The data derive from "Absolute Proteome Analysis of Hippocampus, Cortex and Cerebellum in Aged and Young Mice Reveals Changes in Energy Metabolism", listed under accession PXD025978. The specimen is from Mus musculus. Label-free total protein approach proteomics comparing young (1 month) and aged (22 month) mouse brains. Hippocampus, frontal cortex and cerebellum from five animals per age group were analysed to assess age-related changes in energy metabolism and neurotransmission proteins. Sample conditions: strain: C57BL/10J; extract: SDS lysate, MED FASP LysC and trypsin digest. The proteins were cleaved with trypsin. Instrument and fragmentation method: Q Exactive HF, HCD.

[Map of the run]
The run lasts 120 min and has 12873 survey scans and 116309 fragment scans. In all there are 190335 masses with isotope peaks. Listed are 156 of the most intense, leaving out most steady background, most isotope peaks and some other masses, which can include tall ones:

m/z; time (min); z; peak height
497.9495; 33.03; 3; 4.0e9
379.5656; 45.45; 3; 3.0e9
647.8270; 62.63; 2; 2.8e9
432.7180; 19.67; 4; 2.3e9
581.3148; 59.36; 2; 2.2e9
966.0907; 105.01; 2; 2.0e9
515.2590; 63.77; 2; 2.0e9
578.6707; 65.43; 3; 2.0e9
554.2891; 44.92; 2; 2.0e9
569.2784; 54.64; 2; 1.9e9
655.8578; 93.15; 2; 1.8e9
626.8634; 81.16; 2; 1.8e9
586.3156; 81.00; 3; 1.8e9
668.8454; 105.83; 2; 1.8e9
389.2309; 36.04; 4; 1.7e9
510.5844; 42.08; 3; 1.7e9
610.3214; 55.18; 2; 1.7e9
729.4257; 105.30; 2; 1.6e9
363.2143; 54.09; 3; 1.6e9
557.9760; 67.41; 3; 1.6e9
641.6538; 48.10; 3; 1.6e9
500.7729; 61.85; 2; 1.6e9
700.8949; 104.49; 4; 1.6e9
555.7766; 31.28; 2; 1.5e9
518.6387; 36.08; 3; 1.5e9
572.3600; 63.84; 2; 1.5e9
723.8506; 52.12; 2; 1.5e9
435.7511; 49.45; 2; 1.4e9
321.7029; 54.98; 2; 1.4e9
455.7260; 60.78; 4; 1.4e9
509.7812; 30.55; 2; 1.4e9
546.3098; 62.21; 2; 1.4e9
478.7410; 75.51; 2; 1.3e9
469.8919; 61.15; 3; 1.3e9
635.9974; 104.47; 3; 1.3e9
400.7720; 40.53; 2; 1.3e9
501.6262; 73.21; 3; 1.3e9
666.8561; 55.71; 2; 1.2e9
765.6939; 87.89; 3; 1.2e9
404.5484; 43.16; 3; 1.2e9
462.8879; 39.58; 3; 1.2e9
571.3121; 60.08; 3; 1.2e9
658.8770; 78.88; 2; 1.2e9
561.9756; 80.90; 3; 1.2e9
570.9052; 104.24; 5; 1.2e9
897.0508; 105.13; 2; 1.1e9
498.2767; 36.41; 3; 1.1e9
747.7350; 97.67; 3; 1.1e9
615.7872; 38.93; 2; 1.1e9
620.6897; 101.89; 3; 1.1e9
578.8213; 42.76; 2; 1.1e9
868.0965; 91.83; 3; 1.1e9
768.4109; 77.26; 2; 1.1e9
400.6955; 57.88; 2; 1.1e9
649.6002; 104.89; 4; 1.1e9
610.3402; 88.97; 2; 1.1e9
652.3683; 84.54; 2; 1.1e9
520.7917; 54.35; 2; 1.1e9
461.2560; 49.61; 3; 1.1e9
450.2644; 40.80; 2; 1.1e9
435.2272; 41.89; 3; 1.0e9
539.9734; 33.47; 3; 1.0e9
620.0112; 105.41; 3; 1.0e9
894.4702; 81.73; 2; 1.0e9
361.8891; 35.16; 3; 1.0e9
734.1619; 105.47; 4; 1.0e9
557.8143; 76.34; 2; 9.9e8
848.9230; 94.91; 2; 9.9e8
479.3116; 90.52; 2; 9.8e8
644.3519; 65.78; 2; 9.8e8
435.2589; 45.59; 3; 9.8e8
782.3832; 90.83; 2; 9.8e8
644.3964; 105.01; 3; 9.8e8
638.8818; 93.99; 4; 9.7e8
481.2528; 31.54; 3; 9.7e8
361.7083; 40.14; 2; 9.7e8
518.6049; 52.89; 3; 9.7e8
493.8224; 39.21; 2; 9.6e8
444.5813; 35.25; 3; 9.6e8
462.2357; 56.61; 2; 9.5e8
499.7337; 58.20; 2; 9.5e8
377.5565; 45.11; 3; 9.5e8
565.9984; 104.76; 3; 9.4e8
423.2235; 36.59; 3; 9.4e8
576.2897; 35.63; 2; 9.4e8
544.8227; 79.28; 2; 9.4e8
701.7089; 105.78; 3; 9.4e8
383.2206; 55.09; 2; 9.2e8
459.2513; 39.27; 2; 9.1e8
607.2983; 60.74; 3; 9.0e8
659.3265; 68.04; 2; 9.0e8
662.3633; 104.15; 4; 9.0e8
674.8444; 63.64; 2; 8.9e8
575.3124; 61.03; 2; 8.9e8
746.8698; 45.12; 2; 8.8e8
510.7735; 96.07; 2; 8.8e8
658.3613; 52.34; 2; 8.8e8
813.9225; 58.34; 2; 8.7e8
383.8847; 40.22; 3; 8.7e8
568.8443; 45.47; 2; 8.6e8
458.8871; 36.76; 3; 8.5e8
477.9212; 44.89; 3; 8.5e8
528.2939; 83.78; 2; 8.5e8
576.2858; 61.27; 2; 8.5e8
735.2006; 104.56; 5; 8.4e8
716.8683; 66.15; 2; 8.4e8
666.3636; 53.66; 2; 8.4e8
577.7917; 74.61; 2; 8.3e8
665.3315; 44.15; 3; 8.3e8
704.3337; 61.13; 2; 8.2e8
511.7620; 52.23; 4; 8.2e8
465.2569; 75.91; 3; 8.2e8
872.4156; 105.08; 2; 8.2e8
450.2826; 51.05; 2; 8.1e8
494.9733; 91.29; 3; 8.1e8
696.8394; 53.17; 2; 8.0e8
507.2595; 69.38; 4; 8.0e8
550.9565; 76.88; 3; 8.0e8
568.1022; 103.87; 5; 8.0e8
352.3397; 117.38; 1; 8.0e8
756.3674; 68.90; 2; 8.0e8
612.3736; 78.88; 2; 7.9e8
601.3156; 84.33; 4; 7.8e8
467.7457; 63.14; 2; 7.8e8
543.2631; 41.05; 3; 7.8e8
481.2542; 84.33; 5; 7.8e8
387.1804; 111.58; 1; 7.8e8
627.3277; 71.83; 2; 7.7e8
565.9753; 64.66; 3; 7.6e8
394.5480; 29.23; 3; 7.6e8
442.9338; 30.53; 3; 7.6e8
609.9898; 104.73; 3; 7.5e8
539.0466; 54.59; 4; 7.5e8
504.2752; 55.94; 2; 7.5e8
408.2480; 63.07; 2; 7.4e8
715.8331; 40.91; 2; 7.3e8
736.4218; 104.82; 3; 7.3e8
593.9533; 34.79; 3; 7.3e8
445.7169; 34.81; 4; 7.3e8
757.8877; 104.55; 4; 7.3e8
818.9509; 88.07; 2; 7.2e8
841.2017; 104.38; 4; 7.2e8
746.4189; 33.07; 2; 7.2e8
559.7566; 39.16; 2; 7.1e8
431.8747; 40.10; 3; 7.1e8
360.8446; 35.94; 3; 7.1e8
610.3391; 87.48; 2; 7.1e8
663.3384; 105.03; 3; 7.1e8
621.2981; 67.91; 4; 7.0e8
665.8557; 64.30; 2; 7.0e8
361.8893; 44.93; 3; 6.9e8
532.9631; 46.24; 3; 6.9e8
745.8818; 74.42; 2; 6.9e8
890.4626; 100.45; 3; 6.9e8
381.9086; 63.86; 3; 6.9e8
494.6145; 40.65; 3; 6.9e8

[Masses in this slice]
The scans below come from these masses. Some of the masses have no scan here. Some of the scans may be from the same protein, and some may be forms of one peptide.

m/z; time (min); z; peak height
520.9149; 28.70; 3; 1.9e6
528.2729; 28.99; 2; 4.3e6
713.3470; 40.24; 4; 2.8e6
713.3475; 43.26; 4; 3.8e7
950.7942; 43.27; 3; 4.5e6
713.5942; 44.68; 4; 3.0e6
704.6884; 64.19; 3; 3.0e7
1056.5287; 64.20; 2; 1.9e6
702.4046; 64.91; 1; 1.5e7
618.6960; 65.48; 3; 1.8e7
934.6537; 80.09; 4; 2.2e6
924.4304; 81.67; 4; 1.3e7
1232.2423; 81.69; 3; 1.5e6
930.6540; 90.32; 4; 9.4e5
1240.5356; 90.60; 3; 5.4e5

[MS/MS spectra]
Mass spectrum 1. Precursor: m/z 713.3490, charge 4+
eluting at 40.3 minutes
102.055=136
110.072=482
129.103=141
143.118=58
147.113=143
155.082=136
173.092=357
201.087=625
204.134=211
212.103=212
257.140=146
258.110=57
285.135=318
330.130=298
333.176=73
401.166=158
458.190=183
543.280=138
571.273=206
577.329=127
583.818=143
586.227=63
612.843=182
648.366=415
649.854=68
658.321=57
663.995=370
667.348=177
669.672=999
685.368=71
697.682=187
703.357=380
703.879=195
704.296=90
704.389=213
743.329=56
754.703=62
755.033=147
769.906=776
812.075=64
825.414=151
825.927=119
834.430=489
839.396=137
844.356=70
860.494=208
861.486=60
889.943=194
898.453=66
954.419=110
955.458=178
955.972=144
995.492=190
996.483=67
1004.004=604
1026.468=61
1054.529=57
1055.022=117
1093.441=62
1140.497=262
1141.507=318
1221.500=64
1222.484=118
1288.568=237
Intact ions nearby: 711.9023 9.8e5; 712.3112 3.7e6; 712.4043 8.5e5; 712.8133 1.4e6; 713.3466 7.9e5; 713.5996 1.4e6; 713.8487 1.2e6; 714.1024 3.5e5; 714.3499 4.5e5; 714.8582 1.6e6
Match: AEEAGIGDTPNQEDQAAGHVTQARVASK
Confidence: 99%
Protein: a variant or close relative of Microtubule-associated protein tau (Mapt, P10637)
Peak assignments: 102.055 imm(E) | 110.072 imm(H) | 129.103 y1-18 | 147.113 y1 | 173.092 a2 | 201.087 b2 | 212.103 int(PN) | 258.110 int(QE) | 330.130 b3 | 401.166 b4 | 458.190 b5 | 543.280 a6 | 571.273 b6 | 577.329 y11^2+ | 612.843 y12^2+ | 648.366 y13^2+ | 669.672 y19^3+ | 703.357 y20^3+ | 703.879 y14-17^2+ | 743.329 b8 | 769.906 y15^2+ | 825.414 y16-18^2+ | 834.430 y16^2+ | 860.494 y8 | 889.943 y17-17^2+ | 898.453 y17^2+ | 995.492 y19-17^2+ | 1004.004 y19^2+ | 1054.529 y20^2+ | 1055.022 y20^2+ M+1

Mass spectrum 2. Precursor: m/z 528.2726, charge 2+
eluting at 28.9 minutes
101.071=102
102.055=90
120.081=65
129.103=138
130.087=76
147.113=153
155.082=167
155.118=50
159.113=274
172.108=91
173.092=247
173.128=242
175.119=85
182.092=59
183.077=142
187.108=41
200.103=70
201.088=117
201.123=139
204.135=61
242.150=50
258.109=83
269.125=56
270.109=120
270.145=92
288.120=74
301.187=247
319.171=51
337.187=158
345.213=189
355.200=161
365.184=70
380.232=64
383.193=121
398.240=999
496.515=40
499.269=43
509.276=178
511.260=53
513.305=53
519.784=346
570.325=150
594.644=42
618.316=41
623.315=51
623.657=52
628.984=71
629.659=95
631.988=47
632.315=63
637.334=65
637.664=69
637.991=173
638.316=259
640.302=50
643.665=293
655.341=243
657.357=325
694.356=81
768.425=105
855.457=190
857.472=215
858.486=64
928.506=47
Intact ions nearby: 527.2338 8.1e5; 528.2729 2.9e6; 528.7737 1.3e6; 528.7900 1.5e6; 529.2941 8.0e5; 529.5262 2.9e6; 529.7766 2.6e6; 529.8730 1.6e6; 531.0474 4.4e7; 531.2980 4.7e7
Match: EASLQEPPGK
Confidence: 99%
Protein: Microtubule-associated protein tau (Mapt, P10637)
Peak assignments: 101.071 imm(Q) | 102.055 a1 | 129.103 y1-18 | 130.087 y1-17 | 147.113 y1 | 155.082 int(PG) | 173.092 a2 | 173.128 int(SL-28) | 183.077 b2-18 | 187.108 y2-17 | 201.088 b2 | 201.123 int(SL) | 204.135 y2 | 242.150 int(LQ) | 258.109 int(QE) | 270.109 b3-18 | 288.120 b3 | 301.187 y3 | 319.171 y6-18^2+ | 380.232 y4-18 | 383.193 b4-18 | 398.240 y4 | 509.276 y5-18 | 637.334 y6-18 | 638.316 y6-17 | 655.341 y6 | 768.425 y7 | 855.457 y8

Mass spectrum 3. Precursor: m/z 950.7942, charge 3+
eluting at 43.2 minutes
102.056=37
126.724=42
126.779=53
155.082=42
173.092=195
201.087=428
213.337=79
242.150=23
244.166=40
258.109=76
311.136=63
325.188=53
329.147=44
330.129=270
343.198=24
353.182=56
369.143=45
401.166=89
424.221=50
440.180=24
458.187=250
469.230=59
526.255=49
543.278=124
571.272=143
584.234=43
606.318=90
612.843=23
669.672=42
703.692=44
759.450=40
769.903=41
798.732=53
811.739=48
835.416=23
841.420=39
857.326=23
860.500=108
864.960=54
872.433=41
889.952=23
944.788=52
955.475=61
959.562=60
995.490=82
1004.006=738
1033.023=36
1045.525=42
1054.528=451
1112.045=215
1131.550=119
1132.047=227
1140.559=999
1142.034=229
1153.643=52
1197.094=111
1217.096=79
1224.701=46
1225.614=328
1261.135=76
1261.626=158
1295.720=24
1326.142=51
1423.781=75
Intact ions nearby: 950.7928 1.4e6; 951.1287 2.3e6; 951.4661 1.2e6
The same neutral mass as scan 1, in a different charge state, but 3 min later. The peaks in common include that scan's b4, b5, b6, y8, y12^2+, y15^2+, y19^2+ and y20^2+.
Match: AEEAGIGDTPNQEDQAAGHVTQARVASK
Confidence: 99%
Protein: a variant or close relative of Microtubule-associated protein tau (Mapt, P10637)
Peak assignments: 102.056 imm(E) | 173.092 a2 | 201.087 b2 | 242.150 int(AGI) | 258.109 int(QE) | 330.129 b3 | 401.166 b4 | 440.180 b5-18 | 458.187 b5 | 543.278 a6 | 571.272 b6 | 584.234 int(PNQED) | 612.843 y12^2+ | 759.450 y7 | 769.903 y15^2+ | 860.500 y8 | 889.952 y17-17^2+ | 944.788 p-18^3+ | 955.475 y18^2+ | 959.562 y9 | 995.490 y19-17^2+ | 1004.006 y19^2+ | 1045.525 y20-18^2+ | 1054.528 y20^2+ | 1112.045 y21^2+ | 1131.550 y22-18^2+ | 1132.047 y22-17^2+ | 1140.559 y22^2+ | 1153.643 y11 | 1197.094 y23^2+ | 1217.096 y24-17^2+ | 1224.701 y12 | 1225.614 y24^2+ | 1261.135 y25^2+ | 1261.626 y25^2+ M+1 | 1295.720 y13 | 1423.781 y14

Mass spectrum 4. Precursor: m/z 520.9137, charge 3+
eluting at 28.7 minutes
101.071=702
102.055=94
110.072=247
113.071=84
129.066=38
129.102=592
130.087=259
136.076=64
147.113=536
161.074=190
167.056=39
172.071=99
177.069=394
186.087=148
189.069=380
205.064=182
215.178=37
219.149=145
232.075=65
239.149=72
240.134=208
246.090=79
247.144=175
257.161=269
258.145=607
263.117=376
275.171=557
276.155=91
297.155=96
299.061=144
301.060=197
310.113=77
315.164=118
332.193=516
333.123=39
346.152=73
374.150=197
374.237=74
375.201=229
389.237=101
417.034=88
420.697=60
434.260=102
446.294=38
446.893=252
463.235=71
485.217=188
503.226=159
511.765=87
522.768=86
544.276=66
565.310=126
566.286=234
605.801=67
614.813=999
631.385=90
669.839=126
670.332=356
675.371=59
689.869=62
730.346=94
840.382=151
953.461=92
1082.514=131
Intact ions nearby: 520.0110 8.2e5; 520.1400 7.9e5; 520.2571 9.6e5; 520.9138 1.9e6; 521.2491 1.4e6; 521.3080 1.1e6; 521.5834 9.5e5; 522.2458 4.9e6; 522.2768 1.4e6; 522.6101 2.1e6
Match: TCQPSGTRPEDIEK
Confidence: 90%
Protein: Microtubule-associated protein tau (Mapt, P10637)
Peak assignments: 101.071 imm(Q) | 102.055 imm(E) | 129.102 y1-18 | 130.087 y1-17 | 147.113 y1 | 177.069 a2 | 205.064 b2 | 258.145 y2-18 | 276.155 y2 | 333.123 b3 | 389.237 y3 | 522.768 y9^2+ | 566.286 y10^2+ | 605.801 y11-18^2+ | 614.813 y11^2+ | 669.839 y12-18^2+ | 670.332 y12-17^2+ | 730.346 y13^2+

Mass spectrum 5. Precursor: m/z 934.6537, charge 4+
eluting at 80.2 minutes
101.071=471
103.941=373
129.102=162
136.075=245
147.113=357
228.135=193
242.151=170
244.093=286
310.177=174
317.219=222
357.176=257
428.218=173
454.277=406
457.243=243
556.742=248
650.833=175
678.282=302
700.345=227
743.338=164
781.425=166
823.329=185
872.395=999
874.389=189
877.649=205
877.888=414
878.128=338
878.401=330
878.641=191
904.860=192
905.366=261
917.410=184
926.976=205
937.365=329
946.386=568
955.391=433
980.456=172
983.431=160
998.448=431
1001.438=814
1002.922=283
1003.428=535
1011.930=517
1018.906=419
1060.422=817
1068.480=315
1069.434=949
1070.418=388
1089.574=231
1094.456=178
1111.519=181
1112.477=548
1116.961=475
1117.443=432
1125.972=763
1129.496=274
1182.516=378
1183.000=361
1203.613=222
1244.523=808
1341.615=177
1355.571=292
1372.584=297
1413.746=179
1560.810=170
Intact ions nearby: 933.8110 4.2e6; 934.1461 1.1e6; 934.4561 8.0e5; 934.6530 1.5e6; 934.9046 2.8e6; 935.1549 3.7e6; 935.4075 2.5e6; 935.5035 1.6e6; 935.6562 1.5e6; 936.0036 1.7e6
Match: [Acetyl]-ADPRQEFDTM[Oxidation]EDHAGDYTLLQDQEGDMDHGLK
Confidence: 90%
Protein: Microtubule-associated protein tau (Mapt, P10637)
Peak assignments: 101.071 imm(Q) | 129.102 y1-18 | 136.075 imm(Y) | 147.113 y1 | 242.151 int(LQ) | 244.093 int(QD) | 317.219 y3 | 454.277 y4 | 556.742 y10-17^2+ | 678.282 y12-17^2+ | 700.345 y6 | 743.338 y13^2+ | 872.395 y8 | 937.365 b16^2+ | 980.456 y17-18^2+ | 983.431 b8-18 | 1001.438 b8 | 1018.906 b17^2+ | 1060.422 b18-18^2+ | 1069.434 b18^2+ | 1112.477 y10-17 | 1116.961 b19-18^2+ | 1117.443 b19-17^2+ | 1125.972 b19^2+ | 1129.496 y10 | 1182.516 b20^2+ | 1244.523 y11 | 1355.571 y12-17 | 1372.584 y12
Likely interfering peptide: NLEAVETLGSTSTICSDK, 2+, precursor 934.45. Ions: 228.135 b2 | 357.176 b3 | 428.218 b4 | 998.448 y10 | 1341.615 y13

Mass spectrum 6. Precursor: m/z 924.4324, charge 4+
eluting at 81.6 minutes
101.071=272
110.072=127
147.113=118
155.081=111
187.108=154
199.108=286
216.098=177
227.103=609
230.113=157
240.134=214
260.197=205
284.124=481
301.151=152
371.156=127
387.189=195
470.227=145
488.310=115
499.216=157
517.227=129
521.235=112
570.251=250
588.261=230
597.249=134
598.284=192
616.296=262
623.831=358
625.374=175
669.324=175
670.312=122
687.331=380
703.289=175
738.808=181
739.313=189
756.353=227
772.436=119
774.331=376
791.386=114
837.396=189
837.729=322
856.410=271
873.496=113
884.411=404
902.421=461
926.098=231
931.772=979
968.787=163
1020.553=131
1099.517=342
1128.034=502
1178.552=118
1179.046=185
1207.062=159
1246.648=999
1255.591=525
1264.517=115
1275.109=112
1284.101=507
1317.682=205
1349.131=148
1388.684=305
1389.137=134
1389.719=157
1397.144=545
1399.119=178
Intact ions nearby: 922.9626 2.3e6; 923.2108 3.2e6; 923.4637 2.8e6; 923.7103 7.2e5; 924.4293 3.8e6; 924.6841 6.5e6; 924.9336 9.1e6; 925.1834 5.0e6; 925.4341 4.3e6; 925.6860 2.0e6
Match: VSAETQASQPEGPGTGPMEEGHEAAPEFTFHVEIK
Confidence: 99%
Protein: Microtubule-associated protein tau (Mapt, P10637)
Peak assignments: 101.071 imm(Q) | 110.072 imm(H) | 147.113 y1 | 155.081 int(GP) | 187.108 b2 | 199.108 int(PE-28) | 216.098 int(SQ) | 227.103 int(PE) | 230.113 int(TQ) | 240.134 b3-18 | 260.197 y2 | 284.124 int(PEG) | 301.151 int(TQA) | 387.189 b4 | 470.227 b5-18 | 488.310 y4 | 598.284 b6-18 | 616.296 b6 | 623.831 y10^2+ | 625.374 y5 | 669.324 b7-18 | 670.312 b7-17 | 687.331 b7 | 756.353 b8-18 | 772.436 y6 | 837.396 y23^3+ | 837.729 y23^3+ M+1 | 873.496 y7 | 884.411 b9-18 | 902.421 b9 | 931.772 y26^3+ | 1020.553 y8 | 1099.517 y19^2+ | 1128.034 y20^2+ | 1178.552 y21^2+ | 1179.046 y21^2+ M+1 | 1207.062 y22^2+ | 1246.648 y10 | 1255.591 y23^2+ | 1275.109 y24-18^2+ | 1284.101 y24^2+ | 1317.682 y11 | 1397.144 y26^2+

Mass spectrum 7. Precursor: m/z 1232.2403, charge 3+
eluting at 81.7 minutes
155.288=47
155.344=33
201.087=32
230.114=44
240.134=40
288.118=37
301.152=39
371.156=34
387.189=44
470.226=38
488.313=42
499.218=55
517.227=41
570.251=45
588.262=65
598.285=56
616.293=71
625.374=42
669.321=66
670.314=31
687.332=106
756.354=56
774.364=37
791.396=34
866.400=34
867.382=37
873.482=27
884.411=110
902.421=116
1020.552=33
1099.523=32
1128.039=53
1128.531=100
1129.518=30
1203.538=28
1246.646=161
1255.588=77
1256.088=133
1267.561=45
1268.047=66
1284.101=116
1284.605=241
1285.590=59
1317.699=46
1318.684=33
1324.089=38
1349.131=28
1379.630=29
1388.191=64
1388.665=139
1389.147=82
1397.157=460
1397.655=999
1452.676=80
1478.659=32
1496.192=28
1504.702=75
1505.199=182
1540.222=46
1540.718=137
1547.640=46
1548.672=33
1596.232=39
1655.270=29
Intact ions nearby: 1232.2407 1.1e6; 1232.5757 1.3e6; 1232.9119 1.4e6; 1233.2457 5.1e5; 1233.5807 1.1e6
Same neutral mass as scan 6, in a different charge state and at about the same time. Recurring here: scan 6's y8, y10, y11, y19^2+, y20^2+, y23^2+, y24^2+ and y26^2+.
Match: VSAETQASQPEGPGTGPMEEGHEAAPEFTFHVEIK
Confidence: 90%
Protein: Microtubule-associated protein tau (Mapt, P10637)
Peak assignments: 201.087 int(AE) | 230.114 int(TQ) | 240.134 b3-18 | 288.118 int(SAE) | 301.152 int(TQA) | 387.189 b4 | 470.226 b5-18 | 488.313 y4 | 598.285 b6-18 | 616.293 b6 | 625.374 y5 | 669.321 b7-18 | 670.314 b7-17 | 687.332 b7 | 756.354 b8-18 | 774.364 b8 | 873.482 y7 | 884.411 b9-18 | 902.421 b9 | 1020.552 y8 | 1099.523 y19^2+ | 1128.039 y20^2+ | 1128.531 b11 | 1246.646 y10 | 1255.588 y23^2+ | 1256.088 y23^2+ M+1 | 1284.101 y24^2+ | 1284.605 y24^2+ M+1 | 1317.699 y11 | 1397.157 y26^2+ | 1397.655 y26^2+ M+1 | 1452.676 y27-17^2+ | 1496.192 y28-17^2+ | 1504.702 y28^2+ | 1505.199 y28^2+ M+1 | 1540.222 y29^2+ | 1540.718 y29^2+ M+1

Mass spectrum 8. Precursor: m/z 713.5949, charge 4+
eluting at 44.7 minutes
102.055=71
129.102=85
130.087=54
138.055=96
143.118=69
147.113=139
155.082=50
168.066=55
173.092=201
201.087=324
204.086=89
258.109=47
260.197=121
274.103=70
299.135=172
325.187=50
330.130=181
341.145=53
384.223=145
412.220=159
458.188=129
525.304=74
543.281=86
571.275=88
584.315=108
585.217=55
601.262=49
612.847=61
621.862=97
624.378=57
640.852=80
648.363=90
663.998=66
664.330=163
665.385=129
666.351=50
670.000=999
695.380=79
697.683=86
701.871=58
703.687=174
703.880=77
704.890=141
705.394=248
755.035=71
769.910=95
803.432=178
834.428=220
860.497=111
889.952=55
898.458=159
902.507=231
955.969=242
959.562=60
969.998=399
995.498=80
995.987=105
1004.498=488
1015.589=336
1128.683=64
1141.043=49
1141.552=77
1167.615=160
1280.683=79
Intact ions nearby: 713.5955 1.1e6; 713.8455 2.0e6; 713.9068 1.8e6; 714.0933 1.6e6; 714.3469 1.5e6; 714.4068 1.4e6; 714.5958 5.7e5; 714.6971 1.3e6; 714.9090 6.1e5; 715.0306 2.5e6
Compared with scan 1, the neutral mass is about 0.98 Da heavier. The peaks in common include that scan's b6, y1, y8, y12^2+, y13^2+, y15^2+, y16^2+ and y17^2+. Moved by the same mass, divided by the ion's charge: scan 1's y19^2+ to 1004.498, y19^3+ to 670.000, y20^3+ to 703.687.
Match: AEEAGIGDTPN[Deamidated]QEDQAAGHVTQARVASK
Confidence: 98%
Protein: a variant or close relative of Microtubule-associated protein tau (Mapt, P10637)
Peak assignments: 102.055 imm(E) | 129.102 y1-18 | 130.087 y1-17 | 147.113 y1 | 173.092 a2 | 201.087 b2 | 258.109 int(QE) | 274.103 int(GDT) | 330.130 b3 | 341.145 int(PN[Deamidated]Q) | 458.188 b5 | 543.281 a6 | 571.275 b6 | 585.217 int(PN[Deamidated]QED) | 612.847 y12^2+ | 648.363 y13^2+ | 670.000 y19^3+ | 703.687 y20^3+ | 703.880 y14-17^2+ | 769.910 y15^2+ | 834.428 y16^2+ | 860.497 y8 | 889.952 y17-17^2+ | 898.458 y17^2+ | 955.969 y18^2+ | 959.562 y9 | 995.498 y19-18^2+ | 995.987 y19-17^2+ | 1004.498 y19^2+ | 1141.043 y22^2+ | 1141.552 y22^2+ M+1

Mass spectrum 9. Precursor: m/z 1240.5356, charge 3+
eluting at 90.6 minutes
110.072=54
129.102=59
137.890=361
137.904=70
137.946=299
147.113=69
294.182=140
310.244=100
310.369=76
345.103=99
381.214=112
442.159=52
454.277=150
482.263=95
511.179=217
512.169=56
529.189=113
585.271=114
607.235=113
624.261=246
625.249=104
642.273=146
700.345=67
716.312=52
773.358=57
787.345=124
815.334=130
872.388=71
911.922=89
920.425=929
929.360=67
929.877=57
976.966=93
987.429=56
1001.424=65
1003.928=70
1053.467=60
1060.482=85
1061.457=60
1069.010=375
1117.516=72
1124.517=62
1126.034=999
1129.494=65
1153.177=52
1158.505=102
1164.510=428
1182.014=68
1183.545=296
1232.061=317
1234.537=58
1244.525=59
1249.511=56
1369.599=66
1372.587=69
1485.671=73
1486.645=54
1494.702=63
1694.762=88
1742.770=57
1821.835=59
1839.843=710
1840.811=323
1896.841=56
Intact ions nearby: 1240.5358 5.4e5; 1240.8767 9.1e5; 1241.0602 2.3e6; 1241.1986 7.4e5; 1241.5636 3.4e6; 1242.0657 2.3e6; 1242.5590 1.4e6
Relative to scan 5, this peptide measures about 16.00 Da lighter. The peaks in common include that scan's b8, y1, y4, y6, y8, y10, y11 and y12. Moved by the same mass, divided by the ion's charge: scan 5's b16^2+ to 929.360.
Match: [Acetyl]-ADPRQEFDTMEDHAGDYTLLQDQEGDMDHGLK
Confidence: 90%
Protein: Microtubule-associated protein tau (Mapt, P10637)
Peak assignments: 110.072 imm(H) | 129.102 y1-18 | 147.113 y1 | 454.277 y4 | 700.345 y6 | 872.388 y8 | 929.360 b16^2+ | 1001.424 b8 | 1053.467 y19^2+ | 1129.494 y10 | 1164.510 y30^3+ | 1234.537 p-18^3+ | 1244.525 y11 | 1372.587 y12 | 1485.671 y13
Likely interfering peptide: DDNPSLPPFERPEAEAMCTSFK, 2+, precursor 1241.06. Ions: 294.182 y2 | 345.103 b3 | 381.214 y3 | 442.159 b4 | 482.263 y4 | 529.189 b5 | 585.271 y5 | 642.273 b6 | 716.312 y6 | 787.345 y7 | 987.429 y9 | 1694.762 b15 | 1839.843 y16 | 1896.841 b17

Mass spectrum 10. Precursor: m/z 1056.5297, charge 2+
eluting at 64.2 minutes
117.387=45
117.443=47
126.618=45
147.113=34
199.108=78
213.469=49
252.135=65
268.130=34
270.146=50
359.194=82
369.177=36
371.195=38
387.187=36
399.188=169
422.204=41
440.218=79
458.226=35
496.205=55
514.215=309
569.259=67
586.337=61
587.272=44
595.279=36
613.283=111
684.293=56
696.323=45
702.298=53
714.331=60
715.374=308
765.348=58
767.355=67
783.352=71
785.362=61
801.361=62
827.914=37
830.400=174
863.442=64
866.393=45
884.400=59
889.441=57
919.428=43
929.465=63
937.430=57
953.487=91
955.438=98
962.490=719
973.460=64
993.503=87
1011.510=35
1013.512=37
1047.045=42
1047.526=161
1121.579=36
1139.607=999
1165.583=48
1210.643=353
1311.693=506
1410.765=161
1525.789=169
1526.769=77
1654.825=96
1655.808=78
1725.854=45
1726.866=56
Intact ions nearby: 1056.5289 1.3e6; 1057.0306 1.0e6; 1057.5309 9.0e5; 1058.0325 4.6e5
Match: STPTAEDVTAPLVDERAPDK
Confidence: 99%
Protein: Microtubule-associated protein tau (Mapt, P10637)
Peak assignments: 147.113 y1 | 199.108 int(TP) | 252.135 int(PTA-18) | 268.130 b3-18 | 270.146 int(PTA) | 359.194 y3 | 369.177 b4-18 | 371.195 int(TPTA) | 387.187 b4 | 399.188 int(PTAE) | 440.218 b5-18 | 458.226 b5 | 514.215 int(PTAED) | 569.259 b6-18 | 586.337 y5 | 587.272 b6 | 613.283 int(PTAEDV) | 684.293 b7-18 | 702.298 b7 | 715.374 y6 | 783.352 b8-18 | 801.361 b8 | 827.914 y15^2+ | 830.400 y7 | 863.442 y16^2+ | 884.400 b9-18 | 929.465 y8 | 953.487 y18-18^2+ | 955.438 b10-18 | 962.490 y18^2+ | 973.460 b10 | 1047.526 p-18^2+ | 1121.579 y10-18 | 1139.607 y10 | 1165.583 b12-18 | 1210.643 y11 | 1311.693 y12 | 1410.765 y13 | 1525.789 y14 | 1654.825 y15 | 1725.854 y16 | 1726.866 y16 M+1

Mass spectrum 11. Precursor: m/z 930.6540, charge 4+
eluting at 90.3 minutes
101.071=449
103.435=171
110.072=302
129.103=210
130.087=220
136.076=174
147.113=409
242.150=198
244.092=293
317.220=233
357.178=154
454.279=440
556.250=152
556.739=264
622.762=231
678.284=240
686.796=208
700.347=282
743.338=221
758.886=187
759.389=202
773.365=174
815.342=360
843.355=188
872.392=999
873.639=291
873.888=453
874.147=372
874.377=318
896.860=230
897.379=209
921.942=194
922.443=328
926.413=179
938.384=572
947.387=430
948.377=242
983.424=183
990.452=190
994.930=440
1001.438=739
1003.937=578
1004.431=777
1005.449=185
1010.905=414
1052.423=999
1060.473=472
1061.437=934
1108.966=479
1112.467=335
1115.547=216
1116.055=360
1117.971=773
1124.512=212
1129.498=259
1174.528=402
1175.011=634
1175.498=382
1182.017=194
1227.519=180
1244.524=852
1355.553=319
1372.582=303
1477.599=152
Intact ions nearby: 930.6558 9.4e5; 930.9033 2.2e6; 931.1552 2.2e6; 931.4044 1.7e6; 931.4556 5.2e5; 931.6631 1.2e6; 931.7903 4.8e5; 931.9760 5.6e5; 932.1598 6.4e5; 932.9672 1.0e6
The same neutral mass as scan 9, in a different charge state and at about the same time. The peaks in common include that scan's b8, y1, y4, y6, y8, y10, y11 and y12.
Match: [Acetyl]-ADPRQEFDTMEDHAGDYTLLQDQEGDMDHGLK
Confidence: 90%
Protein: Microtubule-associated protein tau (Mapt, P10637)
Peak assignments: 101.071 imm(Q) | 110.072 imm(H) | 129.103 y1-18 | 130.087 y1-17 | 136.076 imm(Y) | 147.113 y1 | 242.150 int(LQ) | 244.092 int(QD) | 317.220 y3 | 357.178 int(LQD) | 454.279 y4 | 556.250 y10-18^2+ | 556.739 y10-17^2+ | 622.762 y11^2+ | 678.284 y12-17^2+ | 686.796 y12^2+ | 700.347 y6 | 743.338 y13^2+ | 773.365 int(PRQEFD) | 843.355 b14^2+ | 872.392 y8 | 873.639 y30^4+ | 873.888 y30^4+ M+1 | 983.424 b8-18 | 1001.438 b8 | 1010.905 b17^2+ | 1052.423 b18-18^2+ | 1061.437 b18^2+ | 1108.966 b19-18^2+ | 1112.467 y10-17 | 1117.971 b19^2+ | 1129.498 y10 | 1244.524 y11 | 1355.553 y12-17 | 1372.582 y12 | 1477.599 b12

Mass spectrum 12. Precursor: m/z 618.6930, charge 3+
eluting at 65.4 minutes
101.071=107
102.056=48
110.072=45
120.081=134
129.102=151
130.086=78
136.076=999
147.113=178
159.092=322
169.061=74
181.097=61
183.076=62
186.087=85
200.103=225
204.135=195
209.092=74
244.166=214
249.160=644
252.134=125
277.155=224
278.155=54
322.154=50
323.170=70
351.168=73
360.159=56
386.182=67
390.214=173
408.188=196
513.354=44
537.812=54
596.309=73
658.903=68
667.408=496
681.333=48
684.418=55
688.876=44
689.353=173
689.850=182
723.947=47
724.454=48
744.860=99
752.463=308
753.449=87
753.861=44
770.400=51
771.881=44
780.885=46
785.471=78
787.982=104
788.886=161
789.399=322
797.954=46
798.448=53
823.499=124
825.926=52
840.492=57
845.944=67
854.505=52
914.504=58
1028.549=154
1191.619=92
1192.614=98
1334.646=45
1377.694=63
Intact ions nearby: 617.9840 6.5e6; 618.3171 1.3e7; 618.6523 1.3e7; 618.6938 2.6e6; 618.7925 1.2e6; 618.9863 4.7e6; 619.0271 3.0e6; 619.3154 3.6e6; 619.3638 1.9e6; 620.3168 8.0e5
Match: [Gln->pyro-Glu]-QPAAGLPGRPVSRVPQLK
Confidence: 90%
Protein: Microtubule-associated protein tau (Mapt, P10637)
Peak assignments: 101.071 imm(Q) | 129.102 y1-18 | 130.086 y1-17 | 147.113 y1 | 181.097 a2 | 200.103 int(AAG) | 209.092 b2 | 252.134 a3 | 323.170 a4 | 351.168 b4 | 408.188 b5 | 658.903 y12-17^2+ | 667.408 y12^2+ | 723.947 y13^2+ | 724.454 y13^2+ M+1 | 752.463 y14^2+ | 787.982 y15^2+ | 797.954 b16^2+ | 823.499 y16^2+

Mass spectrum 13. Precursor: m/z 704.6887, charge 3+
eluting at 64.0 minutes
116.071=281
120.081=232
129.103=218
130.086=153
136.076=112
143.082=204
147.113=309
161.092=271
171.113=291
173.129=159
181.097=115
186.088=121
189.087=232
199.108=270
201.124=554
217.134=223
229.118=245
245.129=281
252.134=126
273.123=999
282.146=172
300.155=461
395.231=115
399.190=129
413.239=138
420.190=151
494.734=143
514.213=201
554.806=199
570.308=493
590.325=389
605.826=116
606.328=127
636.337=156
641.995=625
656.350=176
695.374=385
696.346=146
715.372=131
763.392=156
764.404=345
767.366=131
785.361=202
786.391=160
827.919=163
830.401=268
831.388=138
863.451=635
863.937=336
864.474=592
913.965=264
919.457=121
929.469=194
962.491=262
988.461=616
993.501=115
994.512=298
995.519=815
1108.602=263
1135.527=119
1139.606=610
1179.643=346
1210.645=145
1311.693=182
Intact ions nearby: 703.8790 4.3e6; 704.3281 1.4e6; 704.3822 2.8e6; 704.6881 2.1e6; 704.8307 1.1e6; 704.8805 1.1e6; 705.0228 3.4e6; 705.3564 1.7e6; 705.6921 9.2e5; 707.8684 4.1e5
The same neutral mass as scan 10, at another charge and at about the same time. Recurring here: that scan's y6, y7, y8, y10, y11, y12, y15^2+ and y18^2+.
Match: STPTAEDVTAPLVDERAPDK
Confidence: 99%
Protein: Microtubule-associated protein tau (Mapt, P10637)
Peak assignments: 129.103 y1-18 | 130.086 y1-17 | 147.113 y1 | 161.092 a2 | 189.087 b2 | 399.190 int(PTAE) | 514.213 int(PTAED) | 570.308 y10^2+ | 605.826 y11^2+ | 606.328 y11^2+ M+1 | 641.995 y18^3+ | 656.350 y12^2+ | 715.372 y6 | 763.392 y14^2+ | 827.919 y15^2+ | 830.401 y7 | 913.965 y17^2+ | 929.469 y8 | 962.491 y18^2+ | 1139.606 y10 | 1210.645 y11 | 1311.693 y12
Likely interfering peptide: EVALMVQERFGK, 2+, precursor 703.88. Ions: 229.118 b2 | 300.155 b3 | 413.239 b4 | 764.404 y6 | 994.512 y8

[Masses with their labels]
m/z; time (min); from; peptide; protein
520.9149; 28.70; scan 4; TCQPSGTRPEDIEK; Mapt
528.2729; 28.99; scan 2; EASLQEPPGK; Mapt
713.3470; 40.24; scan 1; AEEAGIGDTPNQEDQAAGHVTQARVASK; a variant or close relative of Mapt
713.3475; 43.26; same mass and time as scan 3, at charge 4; AEEAGIGDTPNQEDQAAGHVTQARVASK; a variant or close relative of Mapt
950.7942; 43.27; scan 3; AEEAGIGDTPNQEDQAAGHVTQARVASK; a variant or close relative of Mapt
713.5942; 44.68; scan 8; AEEAGIGDTPN[Deamidated]QEDQAAGHVTQARVASK; a variant or close relative of Mapt
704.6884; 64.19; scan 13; STPTAEDVTAPLVDERAPDK; Mapt
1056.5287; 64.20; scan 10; STPTAEDVTAPLVDERAPDK; Mapt
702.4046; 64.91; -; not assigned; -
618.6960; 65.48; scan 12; [Gln->pyro-Glu]-QPAAGLPGRPVSRVPQLK; Mapt
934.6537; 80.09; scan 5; [Acetyl]-ADPRQEFDTM[Oxidation]EDHAGDYTLLQDQEGDMDHGLK; Mapt
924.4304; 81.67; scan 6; VSAETQASQPEGPGTGPMEEGHEAAPEFTFHVEIK; Mapt
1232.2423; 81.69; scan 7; VSAETQASQPEGPGTGPMEEGHEAAPEFTFHVEIK; Mapt
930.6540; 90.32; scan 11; [Acetyl]-ADPRQEFDTMEDHAGDYTLLQDQEGDMDHGLK; Mapt
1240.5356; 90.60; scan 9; [Acetyl]-ADPRQEFDTMEDHAGDYTLLQDQEGDMDHGLK; Mapt

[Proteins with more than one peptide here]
- Scans 1, 2, 3, 4, 5, 6, 7, 8, 9, 10, 11, 12 and 13: 7 peptides of Microtubule-associated protein tau (Mapt, P10637) or of its close relatives.